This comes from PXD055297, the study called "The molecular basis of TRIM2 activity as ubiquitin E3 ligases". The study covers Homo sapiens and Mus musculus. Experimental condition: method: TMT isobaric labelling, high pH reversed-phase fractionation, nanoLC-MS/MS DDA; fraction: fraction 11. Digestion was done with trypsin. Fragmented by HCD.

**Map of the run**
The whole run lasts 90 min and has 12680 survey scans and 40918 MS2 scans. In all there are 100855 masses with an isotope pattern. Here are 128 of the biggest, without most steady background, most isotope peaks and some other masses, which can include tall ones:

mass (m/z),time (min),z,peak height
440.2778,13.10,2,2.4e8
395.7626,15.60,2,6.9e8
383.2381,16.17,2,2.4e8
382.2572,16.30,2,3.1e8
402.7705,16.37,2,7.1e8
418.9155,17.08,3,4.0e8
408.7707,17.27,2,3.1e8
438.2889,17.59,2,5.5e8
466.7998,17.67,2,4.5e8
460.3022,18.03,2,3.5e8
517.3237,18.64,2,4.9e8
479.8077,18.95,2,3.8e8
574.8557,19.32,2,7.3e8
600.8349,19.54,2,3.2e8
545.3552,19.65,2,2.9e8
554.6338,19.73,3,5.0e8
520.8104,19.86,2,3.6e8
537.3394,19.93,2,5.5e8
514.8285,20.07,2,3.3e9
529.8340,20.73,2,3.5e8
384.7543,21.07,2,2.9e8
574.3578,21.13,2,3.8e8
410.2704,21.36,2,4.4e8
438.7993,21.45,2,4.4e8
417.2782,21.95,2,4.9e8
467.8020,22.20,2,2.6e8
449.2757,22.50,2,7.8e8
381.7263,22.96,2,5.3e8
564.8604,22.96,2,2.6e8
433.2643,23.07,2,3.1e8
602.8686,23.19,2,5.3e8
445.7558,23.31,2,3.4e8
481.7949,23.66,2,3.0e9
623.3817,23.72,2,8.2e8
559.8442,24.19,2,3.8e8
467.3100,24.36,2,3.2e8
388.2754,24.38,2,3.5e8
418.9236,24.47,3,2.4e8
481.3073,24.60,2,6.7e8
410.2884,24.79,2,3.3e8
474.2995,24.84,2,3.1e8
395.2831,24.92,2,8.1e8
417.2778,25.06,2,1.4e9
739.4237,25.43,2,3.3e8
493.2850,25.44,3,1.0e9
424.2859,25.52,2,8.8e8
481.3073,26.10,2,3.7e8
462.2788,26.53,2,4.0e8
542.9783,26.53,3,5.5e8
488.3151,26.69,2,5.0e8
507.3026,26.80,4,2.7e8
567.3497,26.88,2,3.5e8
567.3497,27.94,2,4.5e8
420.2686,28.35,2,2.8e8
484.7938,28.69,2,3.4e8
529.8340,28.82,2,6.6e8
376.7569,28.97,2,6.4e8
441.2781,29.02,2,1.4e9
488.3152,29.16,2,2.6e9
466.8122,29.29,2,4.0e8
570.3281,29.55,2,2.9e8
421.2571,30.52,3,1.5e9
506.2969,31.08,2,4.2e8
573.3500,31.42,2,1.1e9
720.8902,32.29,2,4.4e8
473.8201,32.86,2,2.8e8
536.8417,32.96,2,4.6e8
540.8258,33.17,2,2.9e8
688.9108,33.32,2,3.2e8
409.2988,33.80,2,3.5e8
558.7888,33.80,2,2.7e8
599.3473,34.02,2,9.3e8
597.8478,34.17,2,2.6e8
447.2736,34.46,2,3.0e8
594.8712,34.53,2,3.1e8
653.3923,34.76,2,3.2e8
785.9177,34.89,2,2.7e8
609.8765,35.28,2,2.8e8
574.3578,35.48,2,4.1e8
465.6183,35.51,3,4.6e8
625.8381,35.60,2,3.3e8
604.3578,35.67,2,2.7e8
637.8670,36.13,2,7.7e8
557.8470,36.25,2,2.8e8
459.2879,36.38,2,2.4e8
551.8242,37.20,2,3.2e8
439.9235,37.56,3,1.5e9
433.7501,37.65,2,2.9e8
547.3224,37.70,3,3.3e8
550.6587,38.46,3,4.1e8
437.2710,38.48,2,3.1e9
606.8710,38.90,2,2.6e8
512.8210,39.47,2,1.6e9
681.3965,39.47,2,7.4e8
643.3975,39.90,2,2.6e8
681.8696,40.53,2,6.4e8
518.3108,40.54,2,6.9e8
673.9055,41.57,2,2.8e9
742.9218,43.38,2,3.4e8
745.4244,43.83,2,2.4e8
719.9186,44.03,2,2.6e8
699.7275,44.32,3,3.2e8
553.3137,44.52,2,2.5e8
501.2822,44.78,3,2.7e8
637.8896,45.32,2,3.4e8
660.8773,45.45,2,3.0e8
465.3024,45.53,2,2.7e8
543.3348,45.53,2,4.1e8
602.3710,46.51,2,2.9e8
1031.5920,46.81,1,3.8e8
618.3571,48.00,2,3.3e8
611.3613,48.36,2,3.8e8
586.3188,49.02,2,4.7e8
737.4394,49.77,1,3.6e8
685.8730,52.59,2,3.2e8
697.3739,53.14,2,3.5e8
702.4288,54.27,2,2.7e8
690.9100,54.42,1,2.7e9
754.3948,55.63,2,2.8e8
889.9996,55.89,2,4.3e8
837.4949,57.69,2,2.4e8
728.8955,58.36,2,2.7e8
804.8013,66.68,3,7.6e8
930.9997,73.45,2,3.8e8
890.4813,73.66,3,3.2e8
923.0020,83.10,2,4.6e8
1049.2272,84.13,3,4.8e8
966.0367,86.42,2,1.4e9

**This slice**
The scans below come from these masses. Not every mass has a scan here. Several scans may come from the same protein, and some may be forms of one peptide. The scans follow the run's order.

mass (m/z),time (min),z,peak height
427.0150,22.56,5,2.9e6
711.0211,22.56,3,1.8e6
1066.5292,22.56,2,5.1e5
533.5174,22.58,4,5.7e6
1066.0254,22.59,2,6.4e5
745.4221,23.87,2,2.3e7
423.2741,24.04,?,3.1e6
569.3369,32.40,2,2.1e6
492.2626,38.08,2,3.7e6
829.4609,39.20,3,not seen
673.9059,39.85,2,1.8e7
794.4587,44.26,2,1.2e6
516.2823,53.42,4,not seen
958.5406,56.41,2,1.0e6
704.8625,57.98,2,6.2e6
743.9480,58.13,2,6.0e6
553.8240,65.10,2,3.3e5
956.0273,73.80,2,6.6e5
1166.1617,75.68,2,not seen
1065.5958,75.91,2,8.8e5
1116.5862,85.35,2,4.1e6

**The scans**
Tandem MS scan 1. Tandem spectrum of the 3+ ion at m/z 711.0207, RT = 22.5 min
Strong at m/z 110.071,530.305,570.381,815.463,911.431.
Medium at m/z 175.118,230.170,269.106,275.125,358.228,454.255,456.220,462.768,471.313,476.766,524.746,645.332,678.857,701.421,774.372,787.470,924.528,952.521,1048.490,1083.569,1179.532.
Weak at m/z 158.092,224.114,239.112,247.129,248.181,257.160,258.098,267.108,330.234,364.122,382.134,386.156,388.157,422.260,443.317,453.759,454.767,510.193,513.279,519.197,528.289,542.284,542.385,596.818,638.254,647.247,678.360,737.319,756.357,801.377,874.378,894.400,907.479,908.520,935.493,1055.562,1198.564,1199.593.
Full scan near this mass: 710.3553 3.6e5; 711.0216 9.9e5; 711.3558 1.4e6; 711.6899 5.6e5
Shortlist:
1. [+229.1629]-QLVMNHMHHEDQQVR, probability 99%
Explained peaks:
| m/z | ion |
|---|---|
| 110.071 | immonium H |
| 158.092 | y1-17 |
| 175.118 | y1 |
| 230.170 | intact tag |
| 239.112 | internal HE-28 |
| 247.129 | internal HH-28 |
| 257.160 | y2-17 |
| 267.108 | internal HE |
| 269.106 | internal HM |
| 275.125 | internal HH |
| 330.234 | a1 |
| 358.228 | b1 |
| 364.122 | internal HED-18 |
| 382.134 | internal HED |
| 443.317 | a2 |
| 456.220 | y7^2 |
| 471.313 | b2 |
| 476.766 | b6^2 |
| 510.193 | internal HEDQ |
| 513.279 | y4-17 |
| 519.197 | internal HHED |
| 524.746 | y8^2 |
| 530.305 | y4 |
| 542.284 | b7^2 |
| 542.385 | a3 |
| 570.381 | b3 |
| 645.332 | y5 |
| 701.421 | b4 |
| 756.357 | y6-18 |
| 774.372 | y6 |
| 787.470 | a5 |
| 801.377 | b11^2 |
| 815.463 | b5 |
| 894.400 | y7-17 |
| 911.431 | y7 |
| 924.528 | a6 |
| 935.493 | b6-17 |
| 952.521 | b6 |
| 1048.490 | y8 |
| 1055.562 | a7 |
| 1083.569 | b7 |
| 1179.532 | y9 |

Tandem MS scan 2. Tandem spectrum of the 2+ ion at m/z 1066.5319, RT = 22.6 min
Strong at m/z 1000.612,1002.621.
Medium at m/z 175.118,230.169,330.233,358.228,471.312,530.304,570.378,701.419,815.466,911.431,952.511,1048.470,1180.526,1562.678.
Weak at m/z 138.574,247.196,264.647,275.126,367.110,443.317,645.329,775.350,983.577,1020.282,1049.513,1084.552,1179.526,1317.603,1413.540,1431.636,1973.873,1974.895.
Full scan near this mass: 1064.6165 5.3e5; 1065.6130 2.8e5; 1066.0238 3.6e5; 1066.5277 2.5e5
Shortlist:
1. [+229.1629]-QLVMNHMHHEDQQVR with an M+1 precursor, probability 99%
Explained peaks:
| m/z | ion |
|---|---|
| 175.118 | y1 |
| 230.169 | intact tag |
| 275.126 | internal HH |
| 330.233 | a1 |
| 358.228 | b1 |
| 443.317 | a2 |
| 471.312 | b2 |
| 530.304 | y4 |
| 570.378 | b3 |
| 645.329 | y5 |
| 701.419 | b4 |
| 815.466 | b5 |
| 911.431 | y7 |
| 952.511 | b6 |
| 1179.526 | y9 |
| 1180.526 | y9 M+1 |

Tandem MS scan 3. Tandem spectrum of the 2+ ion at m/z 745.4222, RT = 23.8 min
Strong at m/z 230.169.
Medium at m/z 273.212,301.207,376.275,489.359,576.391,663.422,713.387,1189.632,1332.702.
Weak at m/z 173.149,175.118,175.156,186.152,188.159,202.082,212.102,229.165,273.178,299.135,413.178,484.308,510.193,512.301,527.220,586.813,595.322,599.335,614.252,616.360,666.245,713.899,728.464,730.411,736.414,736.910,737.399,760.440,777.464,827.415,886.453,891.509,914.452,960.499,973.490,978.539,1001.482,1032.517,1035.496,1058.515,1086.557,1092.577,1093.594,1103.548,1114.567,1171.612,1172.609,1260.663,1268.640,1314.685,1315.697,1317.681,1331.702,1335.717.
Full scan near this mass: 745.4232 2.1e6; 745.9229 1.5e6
Shortlist:
1. [+229.1629]-APNSNNSSIK[+229.1629], probability 99%
Explained peaks:
| m/z | ion |
|---|---|
| 202.082 | internal NS |
| 212.102 | internal PN |
| 230.169 | intact tag |
| 273.212 | a1 |
| 299.135 | internal PNS |
| 301.207 | b1 |
| 376.275 | y1 |
| 413.178 | internal PNSN |
| 484.308 | a3 |
| 489.359 | y2 |
| 512.301 | b3 |
| 527.220 | internal PNSNN |
| 576.391 | y3 |
| 586.813 | y9-17^2 |
| 595.322 | y9^2 |
| 599.335 | b4 |
| 614.252 | internal PNSNNS |
| 663.422 | y4 |
| 736.414 | parent-18^2 |
| 736.910 | parent-17^2 |
| 760.440 | y5-17 |
| 777.464 | y5 |
| 827.415 | b6 |
| 886.453 | a7 |
| 891.509 | y6 |
| 914.452 | b7 |
| 973.490 | a8 |
| 978.539 | y7 |
| 1001.482 | b8 |
| 1092.577 | y8 |
| 1114.567 | b9 |
| 1172.609 | y9-17 |
| 1189.632 | y9 |

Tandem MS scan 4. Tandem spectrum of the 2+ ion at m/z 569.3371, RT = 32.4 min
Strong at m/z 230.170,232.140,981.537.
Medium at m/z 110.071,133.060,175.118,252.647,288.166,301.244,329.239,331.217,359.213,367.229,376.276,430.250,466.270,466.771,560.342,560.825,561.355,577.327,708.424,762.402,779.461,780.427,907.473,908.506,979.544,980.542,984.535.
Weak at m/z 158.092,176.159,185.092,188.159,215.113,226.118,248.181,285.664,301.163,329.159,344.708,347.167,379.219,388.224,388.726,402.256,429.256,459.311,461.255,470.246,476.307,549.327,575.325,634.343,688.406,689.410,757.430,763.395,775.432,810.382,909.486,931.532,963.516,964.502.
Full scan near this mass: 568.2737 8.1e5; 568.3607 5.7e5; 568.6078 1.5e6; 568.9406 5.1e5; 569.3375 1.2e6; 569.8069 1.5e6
Shortlist:
1. [+229.1629]-EAFGGAK[+229.1629], probability 95%
Explained peaks:
| m/z | ion |
|---|---|
| 230.170 | intact tag |
| 331.217 | a1 |
| 359.213 | b1 |
| 376.276 | y1 |
| 402.256 | a2 |
| 430.250 | b2 |
| 549.327 | a3 |
| 560.825 | parent-17^2 |
| 561.355 | y4 |
| 634.343 | b4 |
| 708.424 | y5 |
| 762.402 | b6 |
| 779.461 | y6 |

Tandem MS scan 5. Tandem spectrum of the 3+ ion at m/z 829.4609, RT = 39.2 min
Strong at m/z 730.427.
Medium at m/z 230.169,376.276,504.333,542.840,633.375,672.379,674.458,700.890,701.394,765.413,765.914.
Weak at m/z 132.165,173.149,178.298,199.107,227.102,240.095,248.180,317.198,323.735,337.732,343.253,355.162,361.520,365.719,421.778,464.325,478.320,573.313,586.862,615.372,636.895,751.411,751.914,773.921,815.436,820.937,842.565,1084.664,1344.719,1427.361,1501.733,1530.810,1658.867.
Shortlist:
1. [+229.1629]-SK[+229.1629]PALESGDGEQVPEQK[+229.1629], probability 99%
Explained peaks:
| m/z | ion |
|---|---|
| 199.107 | internal PE-28 |
| 227.102 | internal PE |
| 230.169 | intact tag |
| 317.198 | b1 |
| 337.732 | b2^2 |
| 355.162 | internal PEQ |
| 365.719 | y4^2 |
| 376.276 | y1 |
| 421.778 | b4^2 |
| 478.320 | b5^2 |
| 504.333 | y2 |
| 542.840 | b6^2 |
| 615.372 | y3-18 |
| 633.375 | y3 |
| 672.379 | b9^2 |
| 674.458 | b2 |
| 700.890 | b10^2 |
| 701.394 | b10^2 M+1 |
| 730.427 | y4 |
| 765.413 | b11^2 |
| 765.914 | b11^2 M+1 |
| 820.937 | b12-17^2 |
| 1084.664 | b6 |

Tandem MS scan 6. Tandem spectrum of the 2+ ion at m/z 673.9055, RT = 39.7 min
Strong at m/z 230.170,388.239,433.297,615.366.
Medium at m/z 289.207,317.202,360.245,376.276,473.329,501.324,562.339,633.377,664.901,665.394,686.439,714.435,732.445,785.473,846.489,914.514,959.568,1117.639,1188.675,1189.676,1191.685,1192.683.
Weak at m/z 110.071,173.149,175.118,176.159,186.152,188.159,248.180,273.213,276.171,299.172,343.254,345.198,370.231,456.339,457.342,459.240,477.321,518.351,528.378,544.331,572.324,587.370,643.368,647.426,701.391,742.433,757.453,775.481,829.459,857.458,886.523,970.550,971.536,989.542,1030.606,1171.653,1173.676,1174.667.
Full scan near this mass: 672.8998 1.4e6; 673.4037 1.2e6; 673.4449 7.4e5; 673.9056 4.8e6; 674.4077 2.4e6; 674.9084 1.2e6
Shortlist:
1. [+229.1629]-SAINVAEGK[+229.1629], probability 99%
Explained peaks:
| m/z | ion |
|---|---|
| 230.170 | intact tag |
| 289.207 | a1 |
| 299.172 | internal AIN |
| 317.202 | b1 |
| 360.245 | a2 |
| 370.231 | b2-18 |
| 376.276 | y1 |
| 388.239 | b2 |
| 433.297 | y2 |
| 473.329 | a3 |
| 501.324 | b3 |
| 544.331 | y3-18 |
| 562.339 | y3 |
| 587.370 | a4 |
| 615.366 | b4 |
| 633.377 | y4 |
| 664.901 | parent-18^2 |
| 665.394 | parent-17^2 |
| 686.439 | a5 |
| 714.435 | b5 |
| 732.445 | y5 |
| 785.473 | b6 |
| 829.459 | y6-17 |
| 846.489 | y6 |
| 886.523 | a7 |
| 914.514 | b7 |
| 959.568 | y7 |
| 971.536 | b8 |
| 1030.606 | y8 |

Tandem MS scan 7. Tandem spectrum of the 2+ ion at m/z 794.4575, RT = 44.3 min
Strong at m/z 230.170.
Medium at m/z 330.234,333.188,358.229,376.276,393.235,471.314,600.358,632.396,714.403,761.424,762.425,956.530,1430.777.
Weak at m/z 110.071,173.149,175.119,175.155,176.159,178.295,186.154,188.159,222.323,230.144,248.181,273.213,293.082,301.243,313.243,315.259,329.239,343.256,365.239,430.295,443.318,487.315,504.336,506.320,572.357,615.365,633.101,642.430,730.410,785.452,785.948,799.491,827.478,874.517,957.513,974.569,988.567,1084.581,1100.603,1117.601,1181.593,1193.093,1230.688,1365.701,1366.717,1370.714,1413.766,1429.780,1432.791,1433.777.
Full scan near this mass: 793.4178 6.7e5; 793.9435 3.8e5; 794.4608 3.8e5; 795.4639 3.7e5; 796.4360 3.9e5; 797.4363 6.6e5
Shortlist:
1. [+229.1629]-QLENLEQQK[+229.1629], probability 99%
Explained peaks:
| m/z | ion |
|---|---|
| 230.170 | intact tag |
| 330.234 | a1 |
| 358.229 | b1 |
| 376.276 | y1 |
| 443.318 | a2 |
| 471.314 | b2 |
| 487.315 | y2-17 |
| 504.336 | y2 |
| 572.357 | a3 |
| 600.358 | b3 |
| 615.365 | y3-17 |
| 632.396 | y3 |
| 714.403 | b4 |
| 761.424 | y4 |
| 785.452 | parent-18^2 |
| 785.948 | parent-17^2 |
| 799.491 | a5 |
| 827.478 | b5 |
| 874.517 | y5 |
| 956.530 | b6 |
| 988.567 | y6 |
| 1084.581 | b7 |
| 1117.601 | y7 |
| 1230.688 | y8 |

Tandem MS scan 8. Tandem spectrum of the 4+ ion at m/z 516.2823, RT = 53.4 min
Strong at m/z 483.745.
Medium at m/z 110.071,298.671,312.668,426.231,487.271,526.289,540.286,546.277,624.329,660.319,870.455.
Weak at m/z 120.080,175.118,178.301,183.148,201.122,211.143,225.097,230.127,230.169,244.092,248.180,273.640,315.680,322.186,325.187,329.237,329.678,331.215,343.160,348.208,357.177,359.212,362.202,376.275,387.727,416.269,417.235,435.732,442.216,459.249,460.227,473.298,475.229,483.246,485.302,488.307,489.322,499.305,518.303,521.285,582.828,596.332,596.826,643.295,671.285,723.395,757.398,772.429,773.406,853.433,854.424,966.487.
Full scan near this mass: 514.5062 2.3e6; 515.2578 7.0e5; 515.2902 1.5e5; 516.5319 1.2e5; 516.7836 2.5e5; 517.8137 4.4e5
Shortlist:
1. [+229.1629]-EQHVQDIIPINSHFR, probability 99%
Explained peaks:
| m/z | ion |
|---|---|
| 110.071 | immonium H |
| 120.080 | immonium F |
| 175.118 | y1 |
| 183.148 | internal IP-28 |
| 211.143 | internal IP |
| 225.097 | internal SH |
| 230.127 | y3^2 |
| 230.169 | intact tag |
| 244.092 | internal QD |
| 273.640 | y4^2 |
| 312.668 | b3^2 |
| 322.186 | y2 |
| 325.187 | internal PIN |
| 331.215 | a1 |
| 343.160 | internal VQD |
| 357.177 | internal QDI |
| 359.212 | b1 |
| 362.202 | b4^2 |
| 426.231 | b5^2 |
| 435.732 | y7^2 |
| 442.216 | y3-17 |
| 459.249 | y3 |
| 475.229 | b6-17^2 |
| 483.745 | b6^2 |
| 487.271 | b2 |
| 540.286 | b7^2 |
| 546.277 | y4 |
| 596.332 | a3 |
| 596.826 | b8^2 |
| 624.329 | b3 |
| 643.295 | y5-17 |
| 660.319 | y5 |
| 723.395 | b4 |
| 773.406 | y6 |
| 853.433 | y7-17 |
| 870.455 | y7 |
| 966.487 | b6 |

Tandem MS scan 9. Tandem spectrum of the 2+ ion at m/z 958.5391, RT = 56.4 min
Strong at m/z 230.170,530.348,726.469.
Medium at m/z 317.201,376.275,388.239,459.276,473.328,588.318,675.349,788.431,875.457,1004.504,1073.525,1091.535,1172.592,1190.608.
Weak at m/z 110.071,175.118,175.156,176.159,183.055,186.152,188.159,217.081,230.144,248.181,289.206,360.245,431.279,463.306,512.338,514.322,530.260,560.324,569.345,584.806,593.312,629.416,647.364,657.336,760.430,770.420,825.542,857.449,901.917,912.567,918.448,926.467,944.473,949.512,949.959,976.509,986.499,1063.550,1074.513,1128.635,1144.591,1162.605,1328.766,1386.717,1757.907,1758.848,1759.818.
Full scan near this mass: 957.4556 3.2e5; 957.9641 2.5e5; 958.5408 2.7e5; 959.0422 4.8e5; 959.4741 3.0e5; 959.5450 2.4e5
Shortlist:
1. [+229.1629]-SAAESISESVPVGPK[+229.1629], probability 99%
Explained peaks:
| m/z | ion |
|---|---|
| 217.081 | internal ES |
| 230.170 | intact tag |
| 289.206 | a1 |
| 317.201 | b1 |
| 360.245 | a2 |
| 376.275 | y1 |
| 388.239 | b2 |
| 431.279 | a3 |
| 459.276 | b3 |
| 473.328 | y2 |
| 512.338 | y3-18 |
| 530.348 | y3 |
| 560.324 | a4 |
| 588.318 | b4 |
| 629.416 | y4 |
| 657.336 | b5-18 |
| 675.349 | b5 |
| 726.469 | y5 |
| 770.420 | b6-18 |
| 788.431 | b6 |
| 825.542 | y6 |
| 857.449 | b7-18 |
| 875.457 | b7 |
| 912.567 | y7 |
| 976.509 | a8 |
| 986.499 | b8-18 |
| 1004.504 | b8 |
| 1063.550 | a9 |
| 1073.525 | b9-18 |
| 1091.535 | b9 |
| 1128.635 | y9 |
| 1162.605 | a10 |
| 1172.592 | b10-18 |
| 1190.608 | b10 |
| 1328.766 | y11 |
| 1386.717 | b12 |

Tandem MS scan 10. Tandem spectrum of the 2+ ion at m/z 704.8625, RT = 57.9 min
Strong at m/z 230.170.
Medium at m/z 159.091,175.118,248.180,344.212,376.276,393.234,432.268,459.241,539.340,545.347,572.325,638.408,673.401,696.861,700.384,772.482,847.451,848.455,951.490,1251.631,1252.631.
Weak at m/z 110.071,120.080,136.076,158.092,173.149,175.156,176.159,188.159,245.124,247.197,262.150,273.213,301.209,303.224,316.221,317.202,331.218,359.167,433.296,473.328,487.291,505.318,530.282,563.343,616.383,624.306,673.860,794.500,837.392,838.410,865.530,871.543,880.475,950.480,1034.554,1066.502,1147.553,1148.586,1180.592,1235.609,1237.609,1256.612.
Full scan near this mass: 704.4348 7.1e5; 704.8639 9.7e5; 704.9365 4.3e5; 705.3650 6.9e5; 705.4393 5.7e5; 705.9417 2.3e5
Shortlist:
1. [+229.1629]-NDIQFWNSR, probability 99%
Explained peaks:
| m/z | ion |
|---|---|
| 120.080 | immonium F |
| 158.092 | y1-17 |
| 159.091 | immonium W |
| 175.118 | y1 |
| 230.170 | intact tag |
| 245.124 | y2-17 |
| 262.150 | y2 |
| 316.221 | a1 |
| 344.212 | b1 |
| 359.167 | y3-17 |
| 459.241 | b2 |
| 572.325 | b3 |
| 700.384 | b4 |
| 837.392 | y6 |
| 847.451 | b5 |
| 950.480 | y7 |
| 1147.553 | b7 |

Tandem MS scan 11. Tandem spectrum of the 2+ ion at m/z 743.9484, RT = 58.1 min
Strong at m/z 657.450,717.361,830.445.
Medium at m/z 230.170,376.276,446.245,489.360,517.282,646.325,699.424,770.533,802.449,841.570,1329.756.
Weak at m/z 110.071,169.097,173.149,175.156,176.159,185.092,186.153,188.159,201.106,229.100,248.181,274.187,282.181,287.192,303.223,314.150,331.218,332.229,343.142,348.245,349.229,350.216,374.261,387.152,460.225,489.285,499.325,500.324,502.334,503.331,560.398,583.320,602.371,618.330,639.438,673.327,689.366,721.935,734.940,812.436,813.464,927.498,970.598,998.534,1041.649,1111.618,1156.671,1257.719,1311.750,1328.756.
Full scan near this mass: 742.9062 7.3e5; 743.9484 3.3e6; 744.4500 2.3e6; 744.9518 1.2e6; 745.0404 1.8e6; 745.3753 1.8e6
Shortlist:
1. [+229.1629]-TDAEALPALK[+229.1629], probability 99%
Explained peaks:
| m/z | ion |
|---|---|
| 169.097 | internal PA |
| 230.170 | intact tag |
| 282.181 | internal ALP |
| 303.223 | a1 |
| 331.218 | b1 |
| 376.276 | y1 |
| 387.152 | internal DAEA |
| 446.245 | b2 |
| 489.285 | a3 |
| 489.360 | y2 |
| 517.282 | b3 |
| 560.398 | y3 |
| 618.330 | a4 |
| 639.438 | y4-18 |
| 646.325 | b4 |
| 657.450 | y4 |
| 689.366 | a5 |
| 717.361 | b5 |
| 734.940 | parent-18^2 |
| 770.533 | y5 |
| 802.449 | a6 |
| 812.436 | b6-18 |
| 830.445 | b6 |
| 841.570 | y6 |
| 927.498 | b7 |
| 998.534 | b8 |
| 1041.649 | y8 |
| 1111.618 | b9 |
| 1156.671 | y9 |

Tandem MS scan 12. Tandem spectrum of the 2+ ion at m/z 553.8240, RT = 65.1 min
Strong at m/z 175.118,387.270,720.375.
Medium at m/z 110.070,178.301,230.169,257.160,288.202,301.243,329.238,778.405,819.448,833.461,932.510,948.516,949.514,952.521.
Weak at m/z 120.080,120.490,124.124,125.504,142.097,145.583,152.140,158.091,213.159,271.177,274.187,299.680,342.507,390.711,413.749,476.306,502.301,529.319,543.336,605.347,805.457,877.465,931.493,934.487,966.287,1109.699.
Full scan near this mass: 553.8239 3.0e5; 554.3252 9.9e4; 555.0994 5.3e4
Shortlist:
1. [+229.1629]-VFEDIVR, probability 99%
Explained peaks:
| m/z | ion |
|---|---|
| 120.080 | immonium F |
| 158.091 | y1-17 |
| 175.118 | y1 |
| 213.159 | internal IV |
| 230.169 | intact tag |
| 257.160 | y2-17 |
| 274.187 | y2 |
| 301.243 | a1 |
| 329.238 | b1 |
| 387.270 | y3 |
| 476.306 | b2 |
| 502.301 | y4 |
| 605.347 | b3 |
| 720.375 | b4 |
| 778.405 | y6 |
| 833.461 | b5 |

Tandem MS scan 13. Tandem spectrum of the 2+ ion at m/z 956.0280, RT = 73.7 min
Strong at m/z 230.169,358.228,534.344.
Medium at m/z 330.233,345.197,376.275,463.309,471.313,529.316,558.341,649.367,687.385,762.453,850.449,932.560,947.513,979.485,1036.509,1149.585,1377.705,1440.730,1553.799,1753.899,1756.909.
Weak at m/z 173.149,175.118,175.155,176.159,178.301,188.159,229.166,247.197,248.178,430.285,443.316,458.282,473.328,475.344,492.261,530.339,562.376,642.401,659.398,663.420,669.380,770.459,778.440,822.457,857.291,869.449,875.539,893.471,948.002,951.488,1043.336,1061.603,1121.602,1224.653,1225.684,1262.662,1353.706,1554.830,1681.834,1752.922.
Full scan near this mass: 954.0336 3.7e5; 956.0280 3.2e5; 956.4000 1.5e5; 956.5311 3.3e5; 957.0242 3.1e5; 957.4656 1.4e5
Shortlist:
1. [+229.1629]-QLSEYEGILDASK[+229.1629], probability 99%
Explained peaks:
| m/z | ion |
|---|---|
| 230.169 | intact tag |
| 330.233 | a1 |
| 358.228 | b1 |
| 376.275 | y1 |
| 443.316 | a2 |
| 463.309 | y2 |
| 471.313 | b2 |
| 534.344 | y3 |
| 558.341 | b3 |
| 649.367 | y4 |
| 669.380 | b4-18 |
| 687.385 | b4 |
| 762.453 | y5 |
| 822.457 | a5 |
| 850.449 | b5 |
| 875.539 | y6 |
| 932.560 | y7 |
| 947.513 | parent-17^2 |
| 979.485 | b6 |
| 1036.509 | b7 |
| 1061.603 | y8 |
| 1121.602 | a8 |
| 1149.585 | b8 |
| 1224.653 | y9 |
| 1262.662 | b9 |
| 1353.706 | y10 |
| 1377.705 | b10 |
| 1440.730 | y11 |

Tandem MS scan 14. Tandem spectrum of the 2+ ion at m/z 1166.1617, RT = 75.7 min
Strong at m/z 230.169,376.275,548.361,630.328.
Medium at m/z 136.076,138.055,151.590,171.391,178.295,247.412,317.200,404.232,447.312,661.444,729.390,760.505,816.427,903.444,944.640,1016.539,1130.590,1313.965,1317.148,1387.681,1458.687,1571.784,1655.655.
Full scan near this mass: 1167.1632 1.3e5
Shortlist:
1. [+229.1629]-SSPEVSSINQEALVLTAK[+229.1629], probability 99%
Explained peaks:
| m/z | ion |
|---|---|
| 230.169 | intact tag |
| 317.200 | b1 |
| 376.275 | y1 |
| 404.232 | b2 |
| 447.312 | y2 |
| 548.361 | y3 |
| 630.328 | b4 |
| 661.444 | y4 |
| 729.390 | b5 |
| 760.505 | y5 |
| 816.427 | b6 |
| 903.444 | b7 |
| 944.640 | y7 |
| 1016.539 | b8 |
| 1130.590 | b9 |
| 1387.681 | b11 |
| 1571.784 | b13 |

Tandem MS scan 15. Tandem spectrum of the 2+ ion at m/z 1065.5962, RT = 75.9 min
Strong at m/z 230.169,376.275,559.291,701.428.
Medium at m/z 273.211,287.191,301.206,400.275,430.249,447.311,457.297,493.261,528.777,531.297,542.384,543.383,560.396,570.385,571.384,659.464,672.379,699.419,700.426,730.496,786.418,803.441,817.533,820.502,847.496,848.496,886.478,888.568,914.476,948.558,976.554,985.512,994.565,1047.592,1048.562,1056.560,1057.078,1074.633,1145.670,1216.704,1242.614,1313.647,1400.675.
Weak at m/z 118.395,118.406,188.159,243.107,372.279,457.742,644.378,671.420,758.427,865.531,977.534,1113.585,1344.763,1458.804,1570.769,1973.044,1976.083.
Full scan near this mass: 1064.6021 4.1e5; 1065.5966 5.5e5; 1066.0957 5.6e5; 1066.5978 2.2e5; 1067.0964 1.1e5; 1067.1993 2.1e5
Shortlist:
1. [+229.1629]-AEQ[+0.9840]INQAAGEASAVLAK[+229.1629], probability 99%
Explained peaks:
| m/z | ion |
|---|---|
| 230.169 | intact tag |
| 243.107 | internal NQ |
| 273.211 | a1 |
| 301.206 | b1 |
| 376.275 | y1 |
| 430.249 | b2 |
| 447.311 | y2 |
| 531.297 | a3 |
| 542.384 | y3-18 |
| 559.291 | b3 |
| 560.396 | y3 |
| 644.378 | a4 |
| 659.464 | y4 |
| 672.379 | b4 |
| 730.496 | y5 |
| 758.427 | a5 |
| 786.418 | b5 |
| 817.533 | y6 |
| 886.478 | a6 |
| 888.568 | y7 |
| 914.476 | b6 |
| 985.512 | b7 |
| 1056.560 | b8 |
| 1057.078 | parent-17^2 |
| 1074.633 | y9 |
| 1145.670 | y10 |
| 1216.704 | y11 |
| 1242.614 | b10 |
| 1313.647 | b11 |
| 1344.763 | y12 |
| 1400.675 | b12 |
| 1458.804 | y13 |

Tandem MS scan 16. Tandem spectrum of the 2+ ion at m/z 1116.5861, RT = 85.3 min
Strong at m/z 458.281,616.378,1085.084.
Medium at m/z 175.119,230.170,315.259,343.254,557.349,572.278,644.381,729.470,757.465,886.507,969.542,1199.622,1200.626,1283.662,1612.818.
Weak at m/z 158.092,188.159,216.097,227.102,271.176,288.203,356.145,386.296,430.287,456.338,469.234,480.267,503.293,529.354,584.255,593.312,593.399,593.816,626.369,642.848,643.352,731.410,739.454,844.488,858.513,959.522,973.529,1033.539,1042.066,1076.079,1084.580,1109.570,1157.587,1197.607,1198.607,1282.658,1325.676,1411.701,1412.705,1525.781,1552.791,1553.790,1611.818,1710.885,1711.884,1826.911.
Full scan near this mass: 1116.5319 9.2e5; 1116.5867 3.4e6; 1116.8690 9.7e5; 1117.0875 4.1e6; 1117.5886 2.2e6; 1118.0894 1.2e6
Shortlist:
1. [+229.1629]-LDVSIEM[+15.9949]PEELDISQLR, probability 99%
Explained peaks:
| m/z | ion |
|---|---|
| 158.092 | y1-17 |
| 175.119 | y1 |
| 216.097 | internal SQ |
| 227.102 | internal PE |
| 230.170 | intact tag |
| 271.176 | y2-17 |
| 288.203 | y2 |
| 315.259 | a1 |
| 343.254 | b1 |
| 356.145 | internal PEE |
| 430.287 | a2 |
| 458.281 | b2 |
| 503.293 | y4 |
| 529.354 | a3 |
| 557.349 | b3 |
| 584.255 | internal PEELD |
| 616.378 | y5 |
| 626.369 | b4-18 |
| 644.381 | b4 |
| 729.470 | a5 |
| 731.410 | y6 |
| 739.454 | b5-18 |
| 757.465 | b5 |
| 844.488 | y7 |
| 858.513 | a6 |
| 886.507 | b6 |
| 969.542 | b7-64 |
| 973.529 | y8 |
| 1033.539 | b7 |
| 1084.580 | parent-64^2 |
| 1199.622 | y10 |
| 1200.626 | y10 M+1 |
| 1282.658 | y11-64 |
| 1283.662 | y11-64 M+1 |
| 1411.701 | y12-64 |
| 1552.791 | b12-64 |
| 1611.818 | y14-64 |
| 1710.885 | y15-64 |

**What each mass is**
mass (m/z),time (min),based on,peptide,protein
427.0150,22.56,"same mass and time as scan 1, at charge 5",[+229.1629]-QLVMNHMHHEDQQVR,Atp6v1h
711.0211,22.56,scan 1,[+229.1629]-QLVMNHMHHEDQQVR,Atp6v1h
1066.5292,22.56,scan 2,[+229.1629]-QLVMNHMHHEDQQVR with an M+1 precursor,Atp6v1h
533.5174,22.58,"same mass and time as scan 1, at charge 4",[+229.1629]-QLVMNHMHHEDQQVR,Atp6v1h
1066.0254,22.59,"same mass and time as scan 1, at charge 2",[+229.1629]-QLVMNHMHHEDQQVR,Atp6v1h
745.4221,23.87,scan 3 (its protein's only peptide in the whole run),[+229.1629]-APNSNNSSIK[+229.1629],Oxa1l (rests on one peptide)
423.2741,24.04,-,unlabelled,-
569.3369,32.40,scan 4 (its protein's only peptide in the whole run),[+229.1629]-EAFGGAK[+229.1629],Nptxr (rests on one peptide)
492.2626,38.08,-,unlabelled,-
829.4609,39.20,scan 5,[+229.1629]-SK[+229.1629]PALESGDGEQVPEQK[+229.1629],Usp5
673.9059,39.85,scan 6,[+229.1629]-SAINVAEGK[+229.1629],Stoml2
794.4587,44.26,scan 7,[+229.1629]-QLENLEQQK[+229.1629],Atp6v1h
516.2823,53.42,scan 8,[+229.1629]-EQHVQDIIPINSHFR,Ocrl
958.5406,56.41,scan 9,[+229.1629]-SAAESISESVPVGPK[+229.1629],Usp5
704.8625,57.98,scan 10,[+229.1629]-NDIQFWNSR,Clptm1
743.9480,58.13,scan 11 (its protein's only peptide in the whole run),[+229.1629]-TDAEALPALK[+229.1629],Papss1 (rests on one peptide)
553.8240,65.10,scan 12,[+229.1629]-VFEDIVR,Ocrl
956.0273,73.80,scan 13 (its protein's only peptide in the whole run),[+229.1629]-QLSEYEGILDASK[+229.1629],Ssh1 (rests on one peptide)
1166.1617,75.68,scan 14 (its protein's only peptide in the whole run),[+229.1629]-SSPEVSSINQEALVLTAK[+229.1629],Chrac1 (rests on one peptide)
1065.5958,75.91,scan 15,[+229.1629]-AEQ[+0.9840]INQAAGEASAVLAK[+229.1629],Stoml2
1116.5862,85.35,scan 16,[+229.1629]-LDVSIEM[+15.9949]PEELDISQLR,Usp5

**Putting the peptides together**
- Scans 1, 2 and 7: 2 peptides of V-type proton ATPase subunit H (Atp6v1h, Q8BVE3). These scans cover residues 317-325 and 435-449 of its 483 residues.
- Scans 5, 9 and 16: 3 peptides of Ubiquitin carboxyl-terminal hydrolase 5 (Usp5, P56399). These scans cover residues 390-406, 587-603 and 779-793 of its 858 residues.
- Scans 6 and 15: 2 peptides of Stomatin-like protein 2, mitochondrial (Stoml2, Q99JB2). These scans cover residues 213-221 and 234-250 of its 353 residues.
- Scans 8 and 12: 2 peptides of Inositol polyphosphate 5-phosphatase OCRL (Ocrl, Q6NVF0). These scans cover residues 49-63 and 545-551 of its 900 residues.